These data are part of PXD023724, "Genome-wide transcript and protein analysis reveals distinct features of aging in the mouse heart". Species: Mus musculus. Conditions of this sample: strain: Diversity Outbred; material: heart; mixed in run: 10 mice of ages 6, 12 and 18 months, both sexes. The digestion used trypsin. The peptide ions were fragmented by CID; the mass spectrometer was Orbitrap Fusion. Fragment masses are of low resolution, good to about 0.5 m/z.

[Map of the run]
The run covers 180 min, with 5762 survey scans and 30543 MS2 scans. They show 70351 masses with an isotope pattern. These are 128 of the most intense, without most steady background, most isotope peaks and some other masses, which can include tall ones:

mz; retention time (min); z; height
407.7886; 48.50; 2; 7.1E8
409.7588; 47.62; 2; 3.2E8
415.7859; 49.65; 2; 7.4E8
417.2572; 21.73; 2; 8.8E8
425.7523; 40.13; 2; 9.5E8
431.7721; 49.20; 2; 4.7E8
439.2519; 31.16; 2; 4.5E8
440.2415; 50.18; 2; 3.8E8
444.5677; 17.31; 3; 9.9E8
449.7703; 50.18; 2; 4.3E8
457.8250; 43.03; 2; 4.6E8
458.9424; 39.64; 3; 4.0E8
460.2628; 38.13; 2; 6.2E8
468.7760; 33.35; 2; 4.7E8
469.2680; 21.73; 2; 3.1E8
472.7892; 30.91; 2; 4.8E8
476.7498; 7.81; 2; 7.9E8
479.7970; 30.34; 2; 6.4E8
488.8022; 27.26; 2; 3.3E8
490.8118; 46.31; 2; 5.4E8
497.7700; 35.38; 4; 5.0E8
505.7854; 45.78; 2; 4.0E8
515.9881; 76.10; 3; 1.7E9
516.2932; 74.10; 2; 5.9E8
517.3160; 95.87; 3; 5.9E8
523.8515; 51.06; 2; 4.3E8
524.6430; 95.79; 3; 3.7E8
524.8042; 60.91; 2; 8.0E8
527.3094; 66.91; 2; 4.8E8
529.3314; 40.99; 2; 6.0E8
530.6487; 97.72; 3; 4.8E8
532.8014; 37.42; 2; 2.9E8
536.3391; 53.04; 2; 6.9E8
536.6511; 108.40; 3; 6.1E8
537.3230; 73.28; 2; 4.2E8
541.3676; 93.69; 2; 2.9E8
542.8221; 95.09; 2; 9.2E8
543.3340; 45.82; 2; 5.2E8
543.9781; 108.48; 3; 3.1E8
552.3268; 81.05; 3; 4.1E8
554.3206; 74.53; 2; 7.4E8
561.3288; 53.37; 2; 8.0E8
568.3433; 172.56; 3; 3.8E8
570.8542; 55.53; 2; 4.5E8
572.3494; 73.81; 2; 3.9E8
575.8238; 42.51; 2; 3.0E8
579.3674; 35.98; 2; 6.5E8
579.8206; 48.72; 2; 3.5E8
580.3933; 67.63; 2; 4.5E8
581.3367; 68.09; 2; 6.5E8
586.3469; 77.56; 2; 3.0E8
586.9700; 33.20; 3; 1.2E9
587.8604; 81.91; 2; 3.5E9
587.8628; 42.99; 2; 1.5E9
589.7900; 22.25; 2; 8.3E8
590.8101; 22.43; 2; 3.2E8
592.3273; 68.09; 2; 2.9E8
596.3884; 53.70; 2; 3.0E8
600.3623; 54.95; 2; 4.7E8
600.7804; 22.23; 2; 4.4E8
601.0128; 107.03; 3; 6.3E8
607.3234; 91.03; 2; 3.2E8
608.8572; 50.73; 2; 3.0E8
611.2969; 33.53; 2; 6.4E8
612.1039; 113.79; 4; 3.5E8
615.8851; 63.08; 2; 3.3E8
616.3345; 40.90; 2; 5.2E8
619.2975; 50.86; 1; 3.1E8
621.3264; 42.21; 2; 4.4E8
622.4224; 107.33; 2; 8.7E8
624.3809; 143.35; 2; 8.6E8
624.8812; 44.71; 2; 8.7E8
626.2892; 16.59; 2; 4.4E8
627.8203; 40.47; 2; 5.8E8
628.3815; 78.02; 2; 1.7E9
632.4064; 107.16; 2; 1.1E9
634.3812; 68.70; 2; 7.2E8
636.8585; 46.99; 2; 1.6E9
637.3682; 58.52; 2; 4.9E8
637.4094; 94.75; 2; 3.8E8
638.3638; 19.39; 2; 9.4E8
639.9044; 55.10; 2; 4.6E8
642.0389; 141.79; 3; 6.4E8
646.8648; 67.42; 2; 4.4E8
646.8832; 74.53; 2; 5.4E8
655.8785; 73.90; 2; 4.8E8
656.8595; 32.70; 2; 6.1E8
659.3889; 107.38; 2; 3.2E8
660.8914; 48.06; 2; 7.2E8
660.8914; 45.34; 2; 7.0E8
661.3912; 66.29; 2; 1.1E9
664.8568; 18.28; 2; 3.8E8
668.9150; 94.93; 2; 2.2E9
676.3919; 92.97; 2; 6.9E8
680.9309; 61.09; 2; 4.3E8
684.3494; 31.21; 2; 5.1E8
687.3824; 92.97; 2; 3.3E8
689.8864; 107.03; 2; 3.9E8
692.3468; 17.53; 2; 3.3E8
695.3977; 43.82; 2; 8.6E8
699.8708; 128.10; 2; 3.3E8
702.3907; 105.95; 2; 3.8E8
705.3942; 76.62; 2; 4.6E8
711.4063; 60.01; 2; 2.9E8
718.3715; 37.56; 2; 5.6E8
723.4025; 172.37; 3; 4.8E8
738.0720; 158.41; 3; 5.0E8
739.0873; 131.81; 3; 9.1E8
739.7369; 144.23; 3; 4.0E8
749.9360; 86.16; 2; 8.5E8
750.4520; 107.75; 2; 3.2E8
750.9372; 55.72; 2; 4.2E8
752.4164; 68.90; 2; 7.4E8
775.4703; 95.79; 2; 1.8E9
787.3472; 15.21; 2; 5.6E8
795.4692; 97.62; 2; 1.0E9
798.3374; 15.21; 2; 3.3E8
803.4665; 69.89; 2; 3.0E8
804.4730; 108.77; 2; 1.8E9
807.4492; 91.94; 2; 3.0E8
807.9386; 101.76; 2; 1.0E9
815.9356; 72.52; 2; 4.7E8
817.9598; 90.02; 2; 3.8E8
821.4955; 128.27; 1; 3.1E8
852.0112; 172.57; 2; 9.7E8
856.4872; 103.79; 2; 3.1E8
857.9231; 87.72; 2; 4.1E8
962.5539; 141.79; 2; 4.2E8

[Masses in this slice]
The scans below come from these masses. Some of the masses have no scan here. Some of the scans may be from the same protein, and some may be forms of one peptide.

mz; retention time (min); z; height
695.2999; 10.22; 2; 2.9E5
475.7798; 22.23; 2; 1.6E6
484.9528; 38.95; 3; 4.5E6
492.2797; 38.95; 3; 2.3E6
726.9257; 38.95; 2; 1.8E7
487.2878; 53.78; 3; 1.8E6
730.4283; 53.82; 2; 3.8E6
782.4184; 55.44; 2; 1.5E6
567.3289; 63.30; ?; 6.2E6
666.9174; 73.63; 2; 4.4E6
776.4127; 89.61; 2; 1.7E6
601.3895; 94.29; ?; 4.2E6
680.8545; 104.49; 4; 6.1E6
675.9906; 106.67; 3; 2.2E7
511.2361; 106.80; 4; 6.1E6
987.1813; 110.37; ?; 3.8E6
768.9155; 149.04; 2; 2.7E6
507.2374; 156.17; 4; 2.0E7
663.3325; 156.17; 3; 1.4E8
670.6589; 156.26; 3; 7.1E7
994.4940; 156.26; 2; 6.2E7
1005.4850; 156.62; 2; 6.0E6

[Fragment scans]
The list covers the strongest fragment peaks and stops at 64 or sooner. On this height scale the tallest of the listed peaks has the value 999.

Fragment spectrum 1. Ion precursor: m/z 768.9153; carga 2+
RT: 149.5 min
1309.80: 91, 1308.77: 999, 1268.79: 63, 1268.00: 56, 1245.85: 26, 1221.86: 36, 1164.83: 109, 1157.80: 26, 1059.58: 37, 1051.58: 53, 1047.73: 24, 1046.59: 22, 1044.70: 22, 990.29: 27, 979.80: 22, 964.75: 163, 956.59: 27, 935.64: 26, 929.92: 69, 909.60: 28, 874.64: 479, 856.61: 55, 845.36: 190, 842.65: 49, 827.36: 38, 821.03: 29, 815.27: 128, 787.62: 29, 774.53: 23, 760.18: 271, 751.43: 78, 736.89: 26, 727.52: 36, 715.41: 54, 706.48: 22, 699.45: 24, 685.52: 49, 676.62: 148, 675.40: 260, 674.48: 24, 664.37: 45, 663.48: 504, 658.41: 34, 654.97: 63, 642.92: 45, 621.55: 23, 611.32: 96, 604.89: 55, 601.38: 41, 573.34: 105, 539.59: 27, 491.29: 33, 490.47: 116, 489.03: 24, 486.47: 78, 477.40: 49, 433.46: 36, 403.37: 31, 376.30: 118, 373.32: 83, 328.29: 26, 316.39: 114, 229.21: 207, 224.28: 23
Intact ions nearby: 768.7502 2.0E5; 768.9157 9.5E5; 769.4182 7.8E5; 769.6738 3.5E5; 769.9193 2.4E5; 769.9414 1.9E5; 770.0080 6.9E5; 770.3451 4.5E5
Peak assignments:
ion	m/z
y2+	229.21
y3+	316.39
y4+	373.32
y5+	486.47
y6+	573.34
y9+	874.64
y12+	1059.58
b5+	663.48
b8+	964.75
b9+	1051.58
b10+	1164.83
b11+	1221.86
b12+	1308.77
y9-H2O+	856.61
prec-H2O++	760.18
b5+ iso1	664.37
b12+ iso1	1309.80
Possible sequences: {"(+229.16)-TFGGAPGFSLGSPL": "99%"}
From: Desmin (Des, P31001)

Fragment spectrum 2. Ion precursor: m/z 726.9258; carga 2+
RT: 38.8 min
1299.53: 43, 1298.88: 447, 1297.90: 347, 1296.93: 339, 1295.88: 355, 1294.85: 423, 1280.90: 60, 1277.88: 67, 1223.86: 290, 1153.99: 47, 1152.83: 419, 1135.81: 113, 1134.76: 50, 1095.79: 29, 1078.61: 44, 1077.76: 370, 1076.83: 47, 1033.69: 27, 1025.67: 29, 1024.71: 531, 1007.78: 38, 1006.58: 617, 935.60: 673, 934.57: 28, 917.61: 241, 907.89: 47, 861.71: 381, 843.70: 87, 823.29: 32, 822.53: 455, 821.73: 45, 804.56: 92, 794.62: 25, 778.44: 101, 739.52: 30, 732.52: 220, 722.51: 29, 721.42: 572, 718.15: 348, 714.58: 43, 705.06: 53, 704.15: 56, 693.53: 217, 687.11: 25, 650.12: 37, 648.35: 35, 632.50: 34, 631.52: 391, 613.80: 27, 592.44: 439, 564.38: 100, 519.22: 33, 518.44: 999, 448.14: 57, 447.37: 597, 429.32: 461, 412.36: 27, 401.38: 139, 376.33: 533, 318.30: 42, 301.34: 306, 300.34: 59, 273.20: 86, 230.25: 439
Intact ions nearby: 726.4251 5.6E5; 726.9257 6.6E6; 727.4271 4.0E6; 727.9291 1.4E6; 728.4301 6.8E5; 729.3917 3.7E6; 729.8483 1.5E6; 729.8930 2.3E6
Peak assignments:
ion	m/z
y1+	376.33
y2+	447.37
y3+	518.44
y4+	631.52
y5+	732.52
y6+	861.71
y7+	1024.71
y8+	1152.83
b1+	301.34
b2+	429.32
b3+	592.44
b4+	721.42
b5+	822.53
b6+	935.60
b7+	1006.58
b8+	1077.76
y5-H2O+	714.58
y8-H2O+	1134.76
b2-NH3+	412.36
b5-H2O+	804.56
b6-H2O+	917.61
a1+	273.20
a2+	401.38
a3+	564.38
a4+	693.53
prec-H2O++	718.15
y4+ iso1	632.50
b4+ iso1	722.51
y7+ iso1	1025.67
b8+ iso1	1078.61
y8+ iso1	1153.99
Possible sequences: {"(+229.16)-AQYETIAAK(+229.16)": "99%"}
From: Desmin (Des, P31001)

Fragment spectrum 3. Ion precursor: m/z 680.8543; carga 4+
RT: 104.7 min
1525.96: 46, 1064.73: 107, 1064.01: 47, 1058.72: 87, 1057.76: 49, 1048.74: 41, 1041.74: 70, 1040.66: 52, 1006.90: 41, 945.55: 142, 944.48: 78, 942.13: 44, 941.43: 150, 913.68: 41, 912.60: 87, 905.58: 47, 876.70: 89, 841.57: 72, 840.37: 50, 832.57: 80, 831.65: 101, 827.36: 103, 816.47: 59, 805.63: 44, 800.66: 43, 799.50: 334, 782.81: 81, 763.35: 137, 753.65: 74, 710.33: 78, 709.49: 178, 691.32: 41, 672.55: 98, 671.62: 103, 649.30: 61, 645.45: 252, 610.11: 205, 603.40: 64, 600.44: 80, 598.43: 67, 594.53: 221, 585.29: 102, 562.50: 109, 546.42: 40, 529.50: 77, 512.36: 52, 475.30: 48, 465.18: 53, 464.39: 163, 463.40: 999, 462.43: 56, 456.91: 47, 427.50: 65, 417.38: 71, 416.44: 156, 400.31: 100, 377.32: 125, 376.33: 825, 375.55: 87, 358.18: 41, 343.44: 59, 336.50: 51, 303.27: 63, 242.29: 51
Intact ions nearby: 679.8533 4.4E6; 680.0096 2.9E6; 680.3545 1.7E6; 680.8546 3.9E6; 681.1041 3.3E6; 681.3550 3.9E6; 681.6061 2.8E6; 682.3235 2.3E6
Peak assignments:
ion	m/z
y1+	376.33
y2+	463.40
y3+	594.53
y4+	709.49
y5+	840.37
b3+	600.44
b4+	671.62
b5+	799.50
b5++	400.31
b6+	912.60
b7+	1040.66
b11++	763.35
b12++	827.36
b13++	876.70
b14++	941.43
y1+ iso1	377.32
y2+ iso1	464.39
y4+ iso1	710.33
b5+ iso1	800.66
b6+ iso1	913.68
Possible sequences: {"(+229.16)-ELQAQLQEQQVQVEMDMSK(+229.16)": "99%"}
From: Desmin (Des, P31001)

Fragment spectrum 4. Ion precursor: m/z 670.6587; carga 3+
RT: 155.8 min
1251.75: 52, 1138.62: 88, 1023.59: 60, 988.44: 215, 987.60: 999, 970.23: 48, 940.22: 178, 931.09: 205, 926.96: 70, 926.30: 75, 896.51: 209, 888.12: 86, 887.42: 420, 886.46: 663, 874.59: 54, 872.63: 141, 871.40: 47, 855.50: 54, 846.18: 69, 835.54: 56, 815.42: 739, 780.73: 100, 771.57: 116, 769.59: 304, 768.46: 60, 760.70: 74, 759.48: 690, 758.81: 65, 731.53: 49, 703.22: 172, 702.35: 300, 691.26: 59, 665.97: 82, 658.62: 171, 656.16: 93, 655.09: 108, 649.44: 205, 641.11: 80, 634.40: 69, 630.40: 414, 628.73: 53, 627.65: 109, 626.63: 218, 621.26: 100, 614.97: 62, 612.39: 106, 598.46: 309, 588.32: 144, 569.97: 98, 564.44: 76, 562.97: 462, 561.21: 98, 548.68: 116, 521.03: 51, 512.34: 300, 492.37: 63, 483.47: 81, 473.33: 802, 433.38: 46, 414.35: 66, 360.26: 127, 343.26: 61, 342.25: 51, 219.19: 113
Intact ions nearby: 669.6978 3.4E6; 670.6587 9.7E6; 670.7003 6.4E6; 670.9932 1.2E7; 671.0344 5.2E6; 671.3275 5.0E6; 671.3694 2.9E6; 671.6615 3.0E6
Peak assignments:
ion	m/z
y2+	219.19
y5+	588.32
y6+	702.35
y7+	815.42
y8+	886.46
y9+	1023.59
y9++	512.34
y10+	1138.62
y10++	569.97
y11+	1251.75
y11++	626.63
b2+	414.35
b4+	630.40
b5+	759.48
b6+	872.63
b7+	987.60
b8++	562.97
b9++	598.46
b10++	655.09
b12++	780.73
b13++	846.18
b14++	896.51
b15++	940.22
y4-H2O+	433.38
b3-H2O+	483.47
b4-H2O+	612.39
b12-H2O++	771.57
b15-H2O++	931.09
a3+	473.33
a5+	731.53
y6+ iso1	703.22
y8+ iso1	887.42
b7+ iso1	988.44
Possible sequences: {"(+229.16)-AISEELDHALNDMTSI + a sodium ion in place of a proton (+21.982 Da) (site open)": "90%"}
From: Tropomyosin alpha-1 chain (Tpm1, P58771)

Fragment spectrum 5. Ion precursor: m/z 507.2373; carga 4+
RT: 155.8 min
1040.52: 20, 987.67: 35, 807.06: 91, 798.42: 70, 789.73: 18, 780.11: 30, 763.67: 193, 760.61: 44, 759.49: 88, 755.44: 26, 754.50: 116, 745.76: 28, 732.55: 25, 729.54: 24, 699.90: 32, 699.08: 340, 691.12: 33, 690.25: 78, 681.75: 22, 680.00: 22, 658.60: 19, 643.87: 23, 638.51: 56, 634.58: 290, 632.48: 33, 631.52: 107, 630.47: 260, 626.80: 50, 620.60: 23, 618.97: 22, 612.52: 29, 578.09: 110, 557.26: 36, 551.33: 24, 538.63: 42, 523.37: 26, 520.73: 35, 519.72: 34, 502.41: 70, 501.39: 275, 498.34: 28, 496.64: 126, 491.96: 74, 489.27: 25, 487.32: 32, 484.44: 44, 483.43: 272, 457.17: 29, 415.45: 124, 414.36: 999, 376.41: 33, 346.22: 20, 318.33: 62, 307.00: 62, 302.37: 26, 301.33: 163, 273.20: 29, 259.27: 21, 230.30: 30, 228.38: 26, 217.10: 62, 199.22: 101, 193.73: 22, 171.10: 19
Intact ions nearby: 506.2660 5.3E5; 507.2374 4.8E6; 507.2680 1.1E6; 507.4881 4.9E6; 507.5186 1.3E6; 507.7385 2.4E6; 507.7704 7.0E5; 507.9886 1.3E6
Peak assignments:
ion	m/z
y10++	578.09
y11++	634.58
y12++	699.08
y13++	763.67
y14++	807.06
b1+	301.33
b2+	414.36
b3+	501.39
b4+	630.47
b5+	759.49
b7+	987.67
y13-H2O++	754.50
b3-H2O+	483.43
a1+	273.20
b2+ iso1	415.45
b3-H2O+ iso1	484.44
b3+ iso1	502.41
b4+ iso1	631.52
b5+ iso1	760.61
Possible sequences: {"(+229.16)-AISEELDHALNDMTSI and a calcium ion in place of two protons (+37.947 Da), position not fixed by the fragments": "40%", "something unlisted": "60%"}
From: Tropomyosin alpha-1 chain (Tpm1, P58771), if the peptide is right

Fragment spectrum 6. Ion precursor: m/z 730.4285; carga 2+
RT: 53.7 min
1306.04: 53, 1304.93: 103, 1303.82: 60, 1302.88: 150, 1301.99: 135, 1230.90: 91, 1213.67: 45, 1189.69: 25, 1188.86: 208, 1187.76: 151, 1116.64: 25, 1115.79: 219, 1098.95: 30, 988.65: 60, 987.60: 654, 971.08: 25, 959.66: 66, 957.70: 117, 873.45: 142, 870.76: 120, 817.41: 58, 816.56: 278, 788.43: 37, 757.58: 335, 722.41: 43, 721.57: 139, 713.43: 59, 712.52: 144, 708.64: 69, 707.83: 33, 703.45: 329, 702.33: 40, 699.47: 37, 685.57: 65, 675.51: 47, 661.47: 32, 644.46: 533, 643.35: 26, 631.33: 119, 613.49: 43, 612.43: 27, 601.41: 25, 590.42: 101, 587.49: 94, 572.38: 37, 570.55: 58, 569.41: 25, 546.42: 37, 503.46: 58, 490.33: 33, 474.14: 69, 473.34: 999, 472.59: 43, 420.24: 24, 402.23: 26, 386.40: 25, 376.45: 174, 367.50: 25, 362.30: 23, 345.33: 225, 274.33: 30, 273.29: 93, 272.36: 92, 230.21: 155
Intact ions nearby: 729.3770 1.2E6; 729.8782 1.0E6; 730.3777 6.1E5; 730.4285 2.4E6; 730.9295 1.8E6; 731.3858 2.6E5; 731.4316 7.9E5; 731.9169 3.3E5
Peak assignments:
ion	m/z
y1+	376.45
y2+	473.34
y3+	587.49
y4+	644.46
y5+	757.58
y6+	870.76
y7+	957.70
y9+	1115.79
b1+	345.33
b2+	402.23
b3+	503.46
b4+	590.42
b5+	703.45
b6+	816.56
b7+	873.45
b8+	987.60
y3-H2O+	569.41
b4-H2O+	572.38
b5-H2O+	685.57
a5+	675.51
a8+	959.66
prec-H2O++	721.57
b6+ iso1	817.41
b8+ iso1	988.65
y9+ iso1	1116.64
Possible sequences: {"(+229.16)-DGTSLLGNPK(+229.16)": "99%"}
From: Junctional adhesion molecule B (Jam2, Q9JI59)

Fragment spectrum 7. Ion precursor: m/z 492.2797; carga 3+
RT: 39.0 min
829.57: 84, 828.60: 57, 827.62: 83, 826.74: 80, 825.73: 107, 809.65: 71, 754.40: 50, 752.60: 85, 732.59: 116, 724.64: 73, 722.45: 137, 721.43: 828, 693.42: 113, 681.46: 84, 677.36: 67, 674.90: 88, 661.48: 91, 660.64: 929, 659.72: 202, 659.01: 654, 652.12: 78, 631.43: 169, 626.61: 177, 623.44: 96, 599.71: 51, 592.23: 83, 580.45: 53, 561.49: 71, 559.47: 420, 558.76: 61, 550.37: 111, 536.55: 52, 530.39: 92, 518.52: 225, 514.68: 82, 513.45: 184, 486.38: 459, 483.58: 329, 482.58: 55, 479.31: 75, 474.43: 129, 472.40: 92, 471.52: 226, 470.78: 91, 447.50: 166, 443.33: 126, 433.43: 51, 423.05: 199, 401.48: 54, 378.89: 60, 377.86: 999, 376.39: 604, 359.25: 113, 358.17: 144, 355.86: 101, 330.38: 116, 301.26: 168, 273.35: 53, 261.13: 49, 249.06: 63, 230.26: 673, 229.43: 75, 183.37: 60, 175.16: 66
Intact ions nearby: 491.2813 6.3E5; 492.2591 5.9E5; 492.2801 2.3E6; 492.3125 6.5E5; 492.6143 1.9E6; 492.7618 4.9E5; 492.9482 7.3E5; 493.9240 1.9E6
Peak assignments: no ion series assigned
Possible sequences: unknown

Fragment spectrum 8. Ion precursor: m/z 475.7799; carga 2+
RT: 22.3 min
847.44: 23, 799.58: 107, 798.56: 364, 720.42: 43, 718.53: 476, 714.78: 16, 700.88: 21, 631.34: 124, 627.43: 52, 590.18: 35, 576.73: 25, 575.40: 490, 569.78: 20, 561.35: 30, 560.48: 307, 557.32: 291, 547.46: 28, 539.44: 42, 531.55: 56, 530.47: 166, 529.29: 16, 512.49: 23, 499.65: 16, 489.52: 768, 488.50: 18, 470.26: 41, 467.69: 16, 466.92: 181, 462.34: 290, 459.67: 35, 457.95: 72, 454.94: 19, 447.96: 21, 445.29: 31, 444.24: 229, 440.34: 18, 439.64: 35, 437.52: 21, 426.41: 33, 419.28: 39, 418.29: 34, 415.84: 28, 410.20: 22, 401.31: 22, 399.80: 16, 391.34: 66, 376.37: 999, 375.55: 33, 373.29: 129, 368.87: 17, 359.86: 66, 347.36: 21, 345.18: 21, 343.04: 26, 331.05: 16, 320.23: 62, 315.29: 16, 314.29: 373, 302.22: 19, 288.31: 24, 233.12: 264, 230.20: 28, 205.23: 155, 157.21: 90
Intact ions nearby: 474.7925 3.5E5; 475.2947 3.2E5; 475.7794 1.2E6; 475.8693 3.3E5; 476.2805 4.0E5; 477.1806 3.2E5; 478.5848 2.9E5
Peak assignments:
ion	m/z
y1+	376.37
y2+	489.52
y3+	560.48
y4+	631.34
y5+	718.53
y5++	359.86
b2+	233.12
b3+	320.23
b4+	391.34
b5+	462.34
b6+	575.40
b3-H2O+	302.22
b4-H2O+	373.29
b5-H2O+	444.24
b6-H2O+	557.32
a2+	205.23
prec-H2O++	466.92
b5-H2O+ iso1	445.29
y3+ iso1	561.35
Possible sequences: {"TMSAALK(+229.16)": "98%"}
From: Lipoamide acyltransferase component of branched-chain alpha-keto acid dehydrogenase complex, mitochondrial (Dbt, P53395)

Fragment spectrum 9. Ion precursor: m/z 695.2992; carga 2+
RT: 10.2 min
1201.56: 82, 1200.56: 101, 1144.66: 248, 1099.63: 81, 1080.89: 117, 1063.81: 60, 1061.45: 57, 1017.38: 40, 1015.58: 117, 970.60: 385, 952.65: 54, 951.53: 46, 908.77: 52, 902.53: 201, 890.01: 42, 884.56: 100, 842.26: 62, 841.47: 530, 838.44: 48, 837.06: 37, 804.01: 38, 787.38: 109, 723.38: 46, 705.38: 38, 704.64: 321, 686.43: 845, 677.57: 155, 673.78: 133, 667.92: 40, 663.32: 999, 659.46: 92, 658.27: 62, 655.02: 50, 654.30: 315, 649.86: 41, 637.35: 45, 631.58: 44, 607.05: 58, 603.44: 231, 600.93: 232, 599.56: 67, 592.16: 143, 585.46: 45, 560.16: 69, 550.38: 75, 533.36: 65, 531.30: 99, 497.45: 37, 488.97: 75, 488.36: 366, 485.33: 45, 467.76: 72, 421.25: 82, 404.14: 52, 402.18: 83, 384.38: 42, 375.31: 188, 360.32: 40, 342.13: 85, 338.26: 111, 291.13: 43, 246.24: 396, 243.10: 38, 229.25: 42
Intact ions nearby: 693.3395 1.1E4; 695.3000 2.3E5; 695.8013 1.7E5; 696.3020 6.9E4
Peak assignments:
ion	m/z
y2+	246.24
y3+	375.31
y4+	488.36
y5+	603.44
y6+	704.64
y7+	841.47
y7++	421.25
y8+	970.60
y9+	1099.63
y9++	550.38
y10+	1200.56
y10++	600.93
b2+	291.13
b6+	787.38
b7+	902.53
b8+	1015.58
b9+	1144.66
y2-NH3+	229.25
y5-H2O+	585.46
y8-H2O+	952.65
y10-H2O++	592.16
b3-H2O+	402.18
b4-H2O+	531.30
b7-H2O+	884.56
y10+ iso1	1201.56
Possible sequences: {"(+42.01)-M(+15.99)TEEHTDLEAR": "99%"}
From: Caveolin-3 (Cav3, P51637)

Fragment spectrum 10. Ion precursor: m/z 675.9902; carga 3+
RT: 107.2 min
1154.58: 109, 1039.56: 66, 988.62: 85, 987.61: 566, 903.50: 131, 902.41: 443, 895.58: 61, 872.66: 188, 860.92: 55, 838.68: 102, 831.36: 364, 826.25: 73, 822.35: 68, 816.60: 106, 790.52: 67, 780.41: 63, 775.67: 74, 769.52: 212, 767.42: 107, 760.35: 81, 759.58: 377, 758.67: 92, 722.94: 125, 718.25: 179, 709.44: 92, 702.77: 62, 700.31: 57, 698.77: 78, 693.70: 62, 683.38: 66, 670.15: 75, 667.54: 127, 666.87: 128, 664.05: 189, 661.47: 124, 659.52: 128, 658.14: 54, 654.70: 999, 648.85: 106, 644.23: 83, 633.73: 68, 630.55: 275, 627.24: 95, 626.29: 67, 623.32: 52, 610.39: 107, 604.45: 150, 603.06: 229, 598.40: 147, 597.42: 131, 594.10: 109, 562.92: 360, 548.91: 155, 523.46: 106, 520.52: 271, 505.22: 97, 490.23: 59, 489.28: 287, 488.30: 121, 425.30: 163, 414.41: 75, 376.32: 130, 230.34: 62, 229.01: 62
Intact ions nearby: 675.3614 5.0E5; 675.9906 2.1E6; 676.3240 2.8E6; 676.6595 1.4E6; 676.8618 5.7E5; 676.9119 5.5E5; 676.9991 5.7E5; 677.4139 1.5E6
Against scan 4, this peptide measures about 15.99 Da heavier. The peaks in common include that scan's b4+, b5+, b6+, b7+, b8++, b9++, b10++ and b12++. Moved by the same mass: scan 4's y5+ to 604.45, y6+ to 718.25, y7+ to 831.36, y8+ to 902.41, y9+ to 1039.56.
Peak assignments:
ion	m/z
y5+	604.45
y6+	718.25
y7+	831.36
y8+	902.41
y9+	1039.56
y9++	520.52
y10+	1154.58
y12++	698.77
b2+	414.41
b4+	630.55
b5+	759.58
b6+	872.66
b7+	987.61
b8++	562.92
b9++	598.40
b10++	654.70
b12++	780.41
y6-H2O+	700.31
b14-H2O++	895.58
prec-H2O+++	670.15
y8+ iso1	903.50
b7+ iso1	988.62
Possible sequences: {"(+229.16)-AISEELDHALNDM(+15.99)TSI + a sodium ion in place of a proton (+21.982 Da) (site open)": "90%"}
From: Tropomyosin alpha-1 chain (Tpm1, P58771)

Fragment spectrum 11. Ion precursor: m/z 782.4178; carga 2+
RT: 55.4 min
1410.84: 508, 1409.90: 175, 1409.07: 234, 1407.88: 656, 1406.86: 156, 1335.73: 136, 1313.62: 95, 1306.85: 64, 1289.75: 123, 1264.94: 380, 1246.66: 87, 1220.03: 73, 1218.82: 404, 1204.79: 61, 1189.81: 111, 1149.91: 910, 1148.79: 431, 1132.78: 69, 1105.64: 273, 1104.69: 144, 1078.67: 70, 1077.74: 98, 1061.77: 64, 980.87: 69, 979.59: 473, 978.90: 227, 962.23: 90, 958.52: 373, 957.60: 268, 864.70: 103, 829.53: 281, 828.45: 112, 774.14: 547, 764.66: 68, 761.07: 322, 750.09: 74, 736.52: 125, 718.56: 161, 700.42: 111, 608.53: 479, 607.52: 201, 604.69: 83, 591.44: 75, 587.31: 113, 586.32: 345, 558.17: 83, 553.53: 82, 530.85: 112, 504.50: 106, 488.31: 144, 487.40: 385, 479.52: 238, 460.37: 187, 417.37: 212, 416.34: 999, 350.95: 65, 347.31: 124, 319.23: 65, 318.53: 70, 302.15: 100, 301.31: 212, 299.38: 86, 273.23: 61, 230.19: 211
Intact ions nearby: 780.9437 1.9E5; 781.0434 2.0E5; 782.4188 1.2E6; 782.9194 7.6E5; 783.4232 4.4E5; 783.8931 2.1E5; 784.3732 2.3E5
Peak assignments:
ion	m/z
y3+	347.31
y4+	460.37
y5+	607.52
y6+	736.52
y7+	864.70
y9+	1077.74
y10+	1148.79
b1+	301.31
b2+	416.34
b3+	487.40
b4+	586.32
b5+	700.42
b6+	828.45
b7+	957.60
b8+	1104.69
y6-H2O+	718.56
y11-NH3+	1246.66
a1+	273.23
b2+ iso1	417.37
b3+ iso1	488.31
b4+ iso1	587.31
y9+ iso1	1078.67
Possible sequences: {"(+229.16)-ADAVNQEFLATR": "99%"}
From: Desmin (Des, P31001)

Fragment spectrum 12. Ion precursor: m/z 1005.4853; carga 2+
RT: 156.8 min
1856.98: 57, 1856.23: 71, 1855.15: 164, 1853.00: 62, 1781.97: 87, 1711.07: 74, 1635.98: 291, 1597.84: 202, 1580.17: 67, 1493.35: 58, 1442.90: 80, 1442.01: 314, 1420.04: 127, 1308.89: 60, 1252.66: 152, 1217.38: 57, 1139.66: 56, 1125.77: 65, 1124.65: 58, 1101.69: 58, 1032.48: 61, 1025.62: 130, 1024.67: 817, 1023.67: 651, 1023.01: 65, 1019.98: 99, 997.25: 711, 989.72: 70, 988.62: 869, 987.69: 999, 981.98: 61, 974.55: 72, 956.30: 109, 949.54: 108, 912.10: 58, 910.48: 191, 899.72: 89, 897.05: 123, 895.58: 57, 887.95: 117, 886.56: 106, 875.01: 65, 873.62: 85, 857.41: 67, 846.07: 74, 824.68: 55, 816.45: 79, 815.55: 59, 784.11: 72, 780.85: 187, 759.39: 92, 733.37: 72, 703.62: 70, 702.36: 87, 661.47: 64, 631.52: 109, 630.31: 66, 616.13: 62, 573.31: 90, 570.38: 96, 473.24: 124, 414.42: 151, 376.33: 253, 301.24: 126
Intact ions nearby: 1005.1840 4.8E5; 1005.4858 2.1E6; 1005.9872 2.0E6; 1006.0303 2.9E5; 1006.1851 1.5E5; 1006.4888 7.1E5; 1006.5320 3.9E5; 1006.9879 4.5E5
Same neutral mass as scan 4, at another charge. The peaks in common include that scan's b2+, b5+, b7+, b13++, y6+, y7+, y8+ and y9+.
Peak assignments:
ion	m/z
y6+	702.36
y7+	815.55
y8+	886.56
y9+	1023.67
b1+	301.24
b2+	414.42
b5+	759.39
b7+	987.69
b8+	1124.65
b10+	1308.89
b13++	846.07
Possible sequences: {"(+229.16)-AISEELDHALNDMTSI with a sodium ion in place of a proton (+21.982 Da) (unlocalised)": "90%"}
From: Tropomyosin alpha-1 chain (Tpm1, P58771)

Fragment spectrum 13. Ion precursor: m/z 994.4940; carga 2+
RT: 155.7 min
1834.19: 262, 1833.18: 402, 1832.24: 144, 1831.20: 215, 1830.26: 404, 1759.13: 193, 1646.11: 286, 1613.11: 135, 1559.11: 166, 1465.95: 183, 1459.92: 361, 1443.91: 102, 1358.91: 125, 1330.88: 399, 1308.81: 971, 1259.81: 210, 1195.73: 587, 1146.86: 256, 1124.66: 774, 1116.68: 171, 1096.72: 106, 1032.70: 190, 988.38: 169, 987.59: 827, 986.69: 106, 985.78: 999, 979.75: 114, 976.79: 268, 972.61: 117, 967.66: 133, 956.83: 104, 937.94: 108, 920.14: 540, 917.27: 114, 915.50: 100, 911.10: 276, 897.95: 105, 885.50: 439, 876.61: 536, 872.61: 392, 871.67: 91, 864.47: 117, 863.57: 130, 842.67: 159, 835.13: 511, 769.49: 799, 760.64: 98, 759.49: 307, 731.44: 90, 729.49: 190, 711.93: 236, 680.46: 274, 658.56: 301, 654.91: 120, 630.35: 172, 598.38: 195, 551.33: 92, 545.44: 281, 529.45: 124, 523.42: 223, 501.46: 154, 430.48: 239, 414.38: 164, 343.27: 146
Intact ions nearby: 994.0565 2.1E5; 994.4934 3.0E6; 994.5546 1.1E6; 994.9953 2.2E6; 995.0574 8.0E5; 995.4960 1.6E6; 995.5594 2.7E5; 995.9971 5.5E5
Relative to scan 4, this peptide measures about 21.98 Da lighter. Recurring here: scan 4's b2+, b4+, b5+, b6+, b7+, b9++ and b10++. Shifted by that mass, divided by the ion's charge: that scan's b12++ to 769.49, b13++ to 835.13, b14++ to 885.50, y6+ to 680.46, y8+ to 864.47.
Peak assignments:
ion	m/z
y6+	680.46
y8+	864.47
y10+	1116.68
b2+	414.38
b3+	501.46
b4+	630.35
b5+	759.49
b6+	872.61
b7+	987.59
b8+	1124.66
b9+	1195.73
b9++	598.38
b10+	1308.81
b10++	654.91
b11++	711.93
b12++	769.49
b13++	835.13
b14++	885.50
a5+	731.44
a8+	1096.72
prec-H2O++	985.78
b5+ iso1	760.64
Possible sequences: {"(+229.16)-AISEELDHALNDMTSI": "99%"}
From: Tropomyosin alpha-1 chain (Tpm1, P58771)

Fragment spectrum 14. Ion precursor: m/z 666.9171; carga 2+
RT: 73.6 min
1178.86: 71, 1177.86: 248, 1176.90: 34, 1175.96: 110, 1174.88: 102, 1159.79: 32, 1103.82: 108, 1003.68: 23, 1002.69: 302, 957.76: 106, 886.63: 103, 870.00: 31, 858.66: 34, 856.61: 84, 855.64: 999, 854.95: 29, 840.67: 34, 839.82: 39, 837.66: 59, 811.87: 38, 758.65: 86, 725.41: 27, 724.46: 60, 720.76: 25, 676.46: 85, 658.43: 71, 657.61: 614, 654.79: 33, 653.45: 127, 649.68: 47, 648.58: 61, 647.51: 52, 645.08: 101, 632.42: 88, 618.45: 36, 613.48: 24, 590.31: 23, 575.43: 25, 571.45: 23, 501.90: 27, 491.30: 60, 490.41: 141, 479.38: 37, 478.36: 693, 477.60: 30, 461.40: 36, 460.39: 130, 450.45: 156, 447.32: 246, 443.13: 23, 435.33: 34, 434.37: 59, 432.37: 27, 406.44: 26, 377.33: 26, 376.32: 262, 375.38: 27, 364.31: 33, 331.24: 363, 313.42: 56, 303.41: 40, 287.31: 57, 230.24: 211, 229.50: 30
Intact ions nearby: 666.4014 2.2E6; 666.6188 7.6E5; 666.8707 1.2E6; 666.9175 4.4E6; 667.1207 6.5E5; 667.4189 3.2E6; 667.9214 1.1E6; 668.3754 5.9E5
Peak assignments:
ion	m/z
y1+	376.32
y2+	447.32
y4+	657.61
y5+	758.65
y6+	855.64
y7+	1002.69
y7++	501.90
b1+	331.24
b2+	478.36
b3+	575.43
b4+	676.46
b6+	886.63
b7+	957.76
y6-H2O+	837.66
b2-H2O+	460.39
a1+	303.41
a2+	450.45
y1+ iso1	377.33
b2-H2O+ iso1	461.40
b2+ iso1	479.38
y6+ iso1	856.61
y7+ iso1	1003.68
Possible sequences: {"(+229.16)-TFPTPIAK(+229.16)": "99%"}
From: Lipoamide acyltransferase component of branched-chain alpha-keto acid dehydrogenase complex, mitochondrial (Dbt, P53395)

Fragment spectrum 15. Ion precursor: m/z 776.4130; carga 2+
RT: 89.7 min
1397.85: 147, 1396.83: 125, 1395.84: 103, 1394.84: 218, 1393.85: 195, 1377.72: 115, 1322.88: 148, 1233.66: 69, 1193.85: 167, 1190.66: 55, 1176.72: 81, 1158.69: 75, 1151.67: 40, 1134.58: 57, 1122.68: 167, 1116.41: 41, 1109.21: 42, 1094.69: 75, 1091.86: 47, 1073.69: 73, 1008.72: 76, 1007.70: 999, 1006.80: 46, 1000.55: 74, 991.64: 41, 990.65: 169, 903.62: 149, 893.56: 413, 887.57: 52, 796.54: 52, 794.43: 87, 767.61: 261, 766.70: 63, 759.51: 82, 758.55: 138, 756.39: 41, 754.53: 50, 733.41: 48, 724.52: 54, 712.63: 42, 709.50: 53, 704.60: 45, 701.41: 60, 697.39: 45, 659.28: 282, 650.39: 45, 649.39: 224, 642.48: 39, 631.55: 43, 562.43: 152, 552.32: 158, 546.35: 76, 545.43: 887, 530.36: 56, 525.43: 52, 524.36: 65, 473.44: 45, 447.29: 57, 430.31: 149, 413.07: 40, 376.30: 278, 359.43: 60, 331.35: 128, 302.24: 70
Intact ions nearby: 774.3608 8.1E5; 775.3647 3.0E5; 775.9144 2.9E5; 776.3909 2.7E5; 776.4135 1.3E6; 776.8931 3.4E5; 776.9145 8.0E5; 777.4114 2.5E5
Peak assignments:
ion	m/z
y1+	376.30
y2+	562.43
y3+	649.39
y4+	796.54
y5+	893.56
y5++	447.29
y6+	1007.70
y7+	1122.68
y8+	1193.85
b2+	430.31
b3+	545.43
b4+	659.28
b5+	756.39
b6+	903.62
b7+	990.65
b8+	1176.72
b4-NH3+	642.48
b8-H2O+	1158.69
a1+	331.35
prec-H2O++	767.61
b3+ iso1	546.35
y3+ iso1	650.39
b7+ iso1	991.64
y6+ iso1	1008.72
Possible sequences: {"(+229.16)-EADNPFSWK(+229.16)": "99%"}
From: Solute carrier family 12 member 7 (Slc12a7, Q9WVL3)

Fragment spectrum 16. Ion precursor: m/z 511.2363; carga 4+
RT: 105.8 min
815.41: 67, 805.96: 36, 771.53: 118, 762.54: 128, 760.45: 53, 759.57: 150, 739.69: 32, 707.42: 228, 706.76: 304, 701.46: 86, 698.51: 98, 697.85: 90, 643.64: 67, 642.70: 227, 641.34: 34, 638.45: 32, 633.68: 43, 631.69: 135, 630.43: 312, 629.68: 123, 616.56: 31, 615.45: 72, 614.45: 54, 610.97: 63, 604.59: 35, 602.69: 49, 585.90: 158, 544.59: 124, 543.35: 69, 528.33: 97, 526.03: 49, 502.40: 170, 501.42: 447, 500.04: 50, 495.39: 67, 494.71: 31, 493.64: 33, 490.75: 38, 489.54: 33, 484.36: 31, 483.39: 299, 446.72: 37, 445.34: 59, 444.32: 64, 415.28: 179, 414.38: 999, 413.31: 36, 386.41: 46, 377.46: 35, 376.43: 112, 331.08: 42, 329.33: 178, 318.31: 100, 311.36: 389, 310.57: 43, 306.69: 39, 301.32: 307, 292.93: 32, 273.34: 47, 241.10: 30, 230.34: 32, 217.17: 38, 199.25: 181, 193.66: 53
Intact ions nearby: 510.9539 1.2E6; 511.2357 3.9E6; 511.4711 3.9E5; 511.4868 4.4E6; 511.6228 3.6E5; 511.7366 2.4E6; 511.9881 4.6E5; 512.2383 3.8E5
Peak assignments:
ion	m/z
y9++	528.33
y10++	585.90
y11++	642.70
y12++	706.76
y13++	771.53
b1+	301.32
b2+	414.38
b3+	501.42
b4+	630.43
b5+	759.57
y12-H2O++	697.85
y13-H2O++	762.54
b3-H2O+	483.39
a1+	273.34
a2+	386.41
b2+ iso1	415.28
b3-H2O+ iso1	484.36
b3+ iso1	502.40
b5+ iso1	760.45
Possible sequences: {"(+229.16)-AISEELDHALNDM(+15.99)TSI + a calcium ion in place of two protons (+37.947 Da) (site open)": "40%", "something unlisted": "60%"}
From: Tropomyosin alpha-1 chain (Tpm1, P58771), if the peptide is right

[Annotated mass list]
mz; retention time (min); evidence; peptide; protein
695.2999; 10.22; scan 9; (+42.01)-M(+15.99)TEEHTDLEAR; Cav3
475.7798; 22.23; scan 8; TMSAALK(+229.16); Dbt
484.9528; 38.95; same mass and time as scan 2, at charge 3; (+229.16)-AQYETIAAK(+229.16); Des
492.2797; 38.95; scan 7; unknown; -
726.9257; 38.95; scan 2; (+229.16)-AQYETIAAK(+229.16); Des
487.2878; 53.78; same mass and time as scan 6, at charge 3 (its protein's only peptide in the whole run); (+229.16)-DGTSLLGNPK(+229.16); Jam2 (rests on one peptide)
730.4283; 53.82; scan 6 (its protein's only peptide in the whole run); (+229.16)-DGTSLLGNPK(+229.16); Jam2 (rests on one peptide)
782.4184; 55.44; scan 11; (+229.16)-ADAVNQEFLATR; Des
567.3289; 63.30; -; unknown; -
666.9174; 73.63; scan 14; (+229.16)-TFPTPIAK(+229.16); Dbt
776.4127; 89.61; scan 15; (+229.16)-EADNPFSWK(+229.16); Slc12a7
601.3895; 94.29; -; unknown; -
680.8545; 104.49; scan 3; (+229.16)-ELQAQLQEQQVQVEMDMSK(+229.16); Des
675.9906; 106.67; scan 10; (+229.16)-AISEELDHALNDM(+15.99)TSI plus a sodium ion in place of a proton (+21.982 Da), site not determined; Tpm1
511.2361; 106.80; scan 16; (+229.16)-AISEELDHALNDM(+15.99)TSI and a calcium ion in place of two protons (+37.947 Da), position not fixed by the fragments (only a guess); Tpm1, if the peptide is right
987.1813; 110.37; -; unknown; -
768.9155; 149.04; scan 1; (+229.16)-TFGGAPGFSLGSPL; Des
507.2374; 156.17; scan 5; (+229.16)-AISEELDHALNDMTSI with a calcium ion in place of two protons (+37.947 Da) (unlocalised) (only a guess); Tpm1, if the peptide is right
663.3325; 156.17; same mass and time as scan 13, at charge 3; (+229.16)-AISEELDHALNDMTSI; Tpm1
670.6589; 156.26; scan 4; (+229.16)-AISEELDHALNDMTSI with a sodium ion in place of a proton (+21.982 Da) (unlocalised); Tpm1
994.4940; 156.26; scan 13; (+229.16)-AISEELDHALNDMTSI; Tpm1
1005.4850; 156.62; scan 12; (+229.16)-AISEELDHALNDMTSI, carrying a sodium ion in place of a proton (+21.982 Da) at an undetermined site; Tpm1

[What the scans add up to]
- Scans 1, 2, 3 and 11: 4 peptides of Desmin (Des, P31001). These scans cover residues 17-30, 93-104, 248-266 and 278-286 of its 469 residues.
- Scans 8 and 14: 2 peptides of Lipoamide acyltransferase component of branched-chain alpha-keto acid dehydrogenase complex, mitochondrial (Dbt, P53395). These scans cover residues 236-243 and 266-272 of its 482 residues.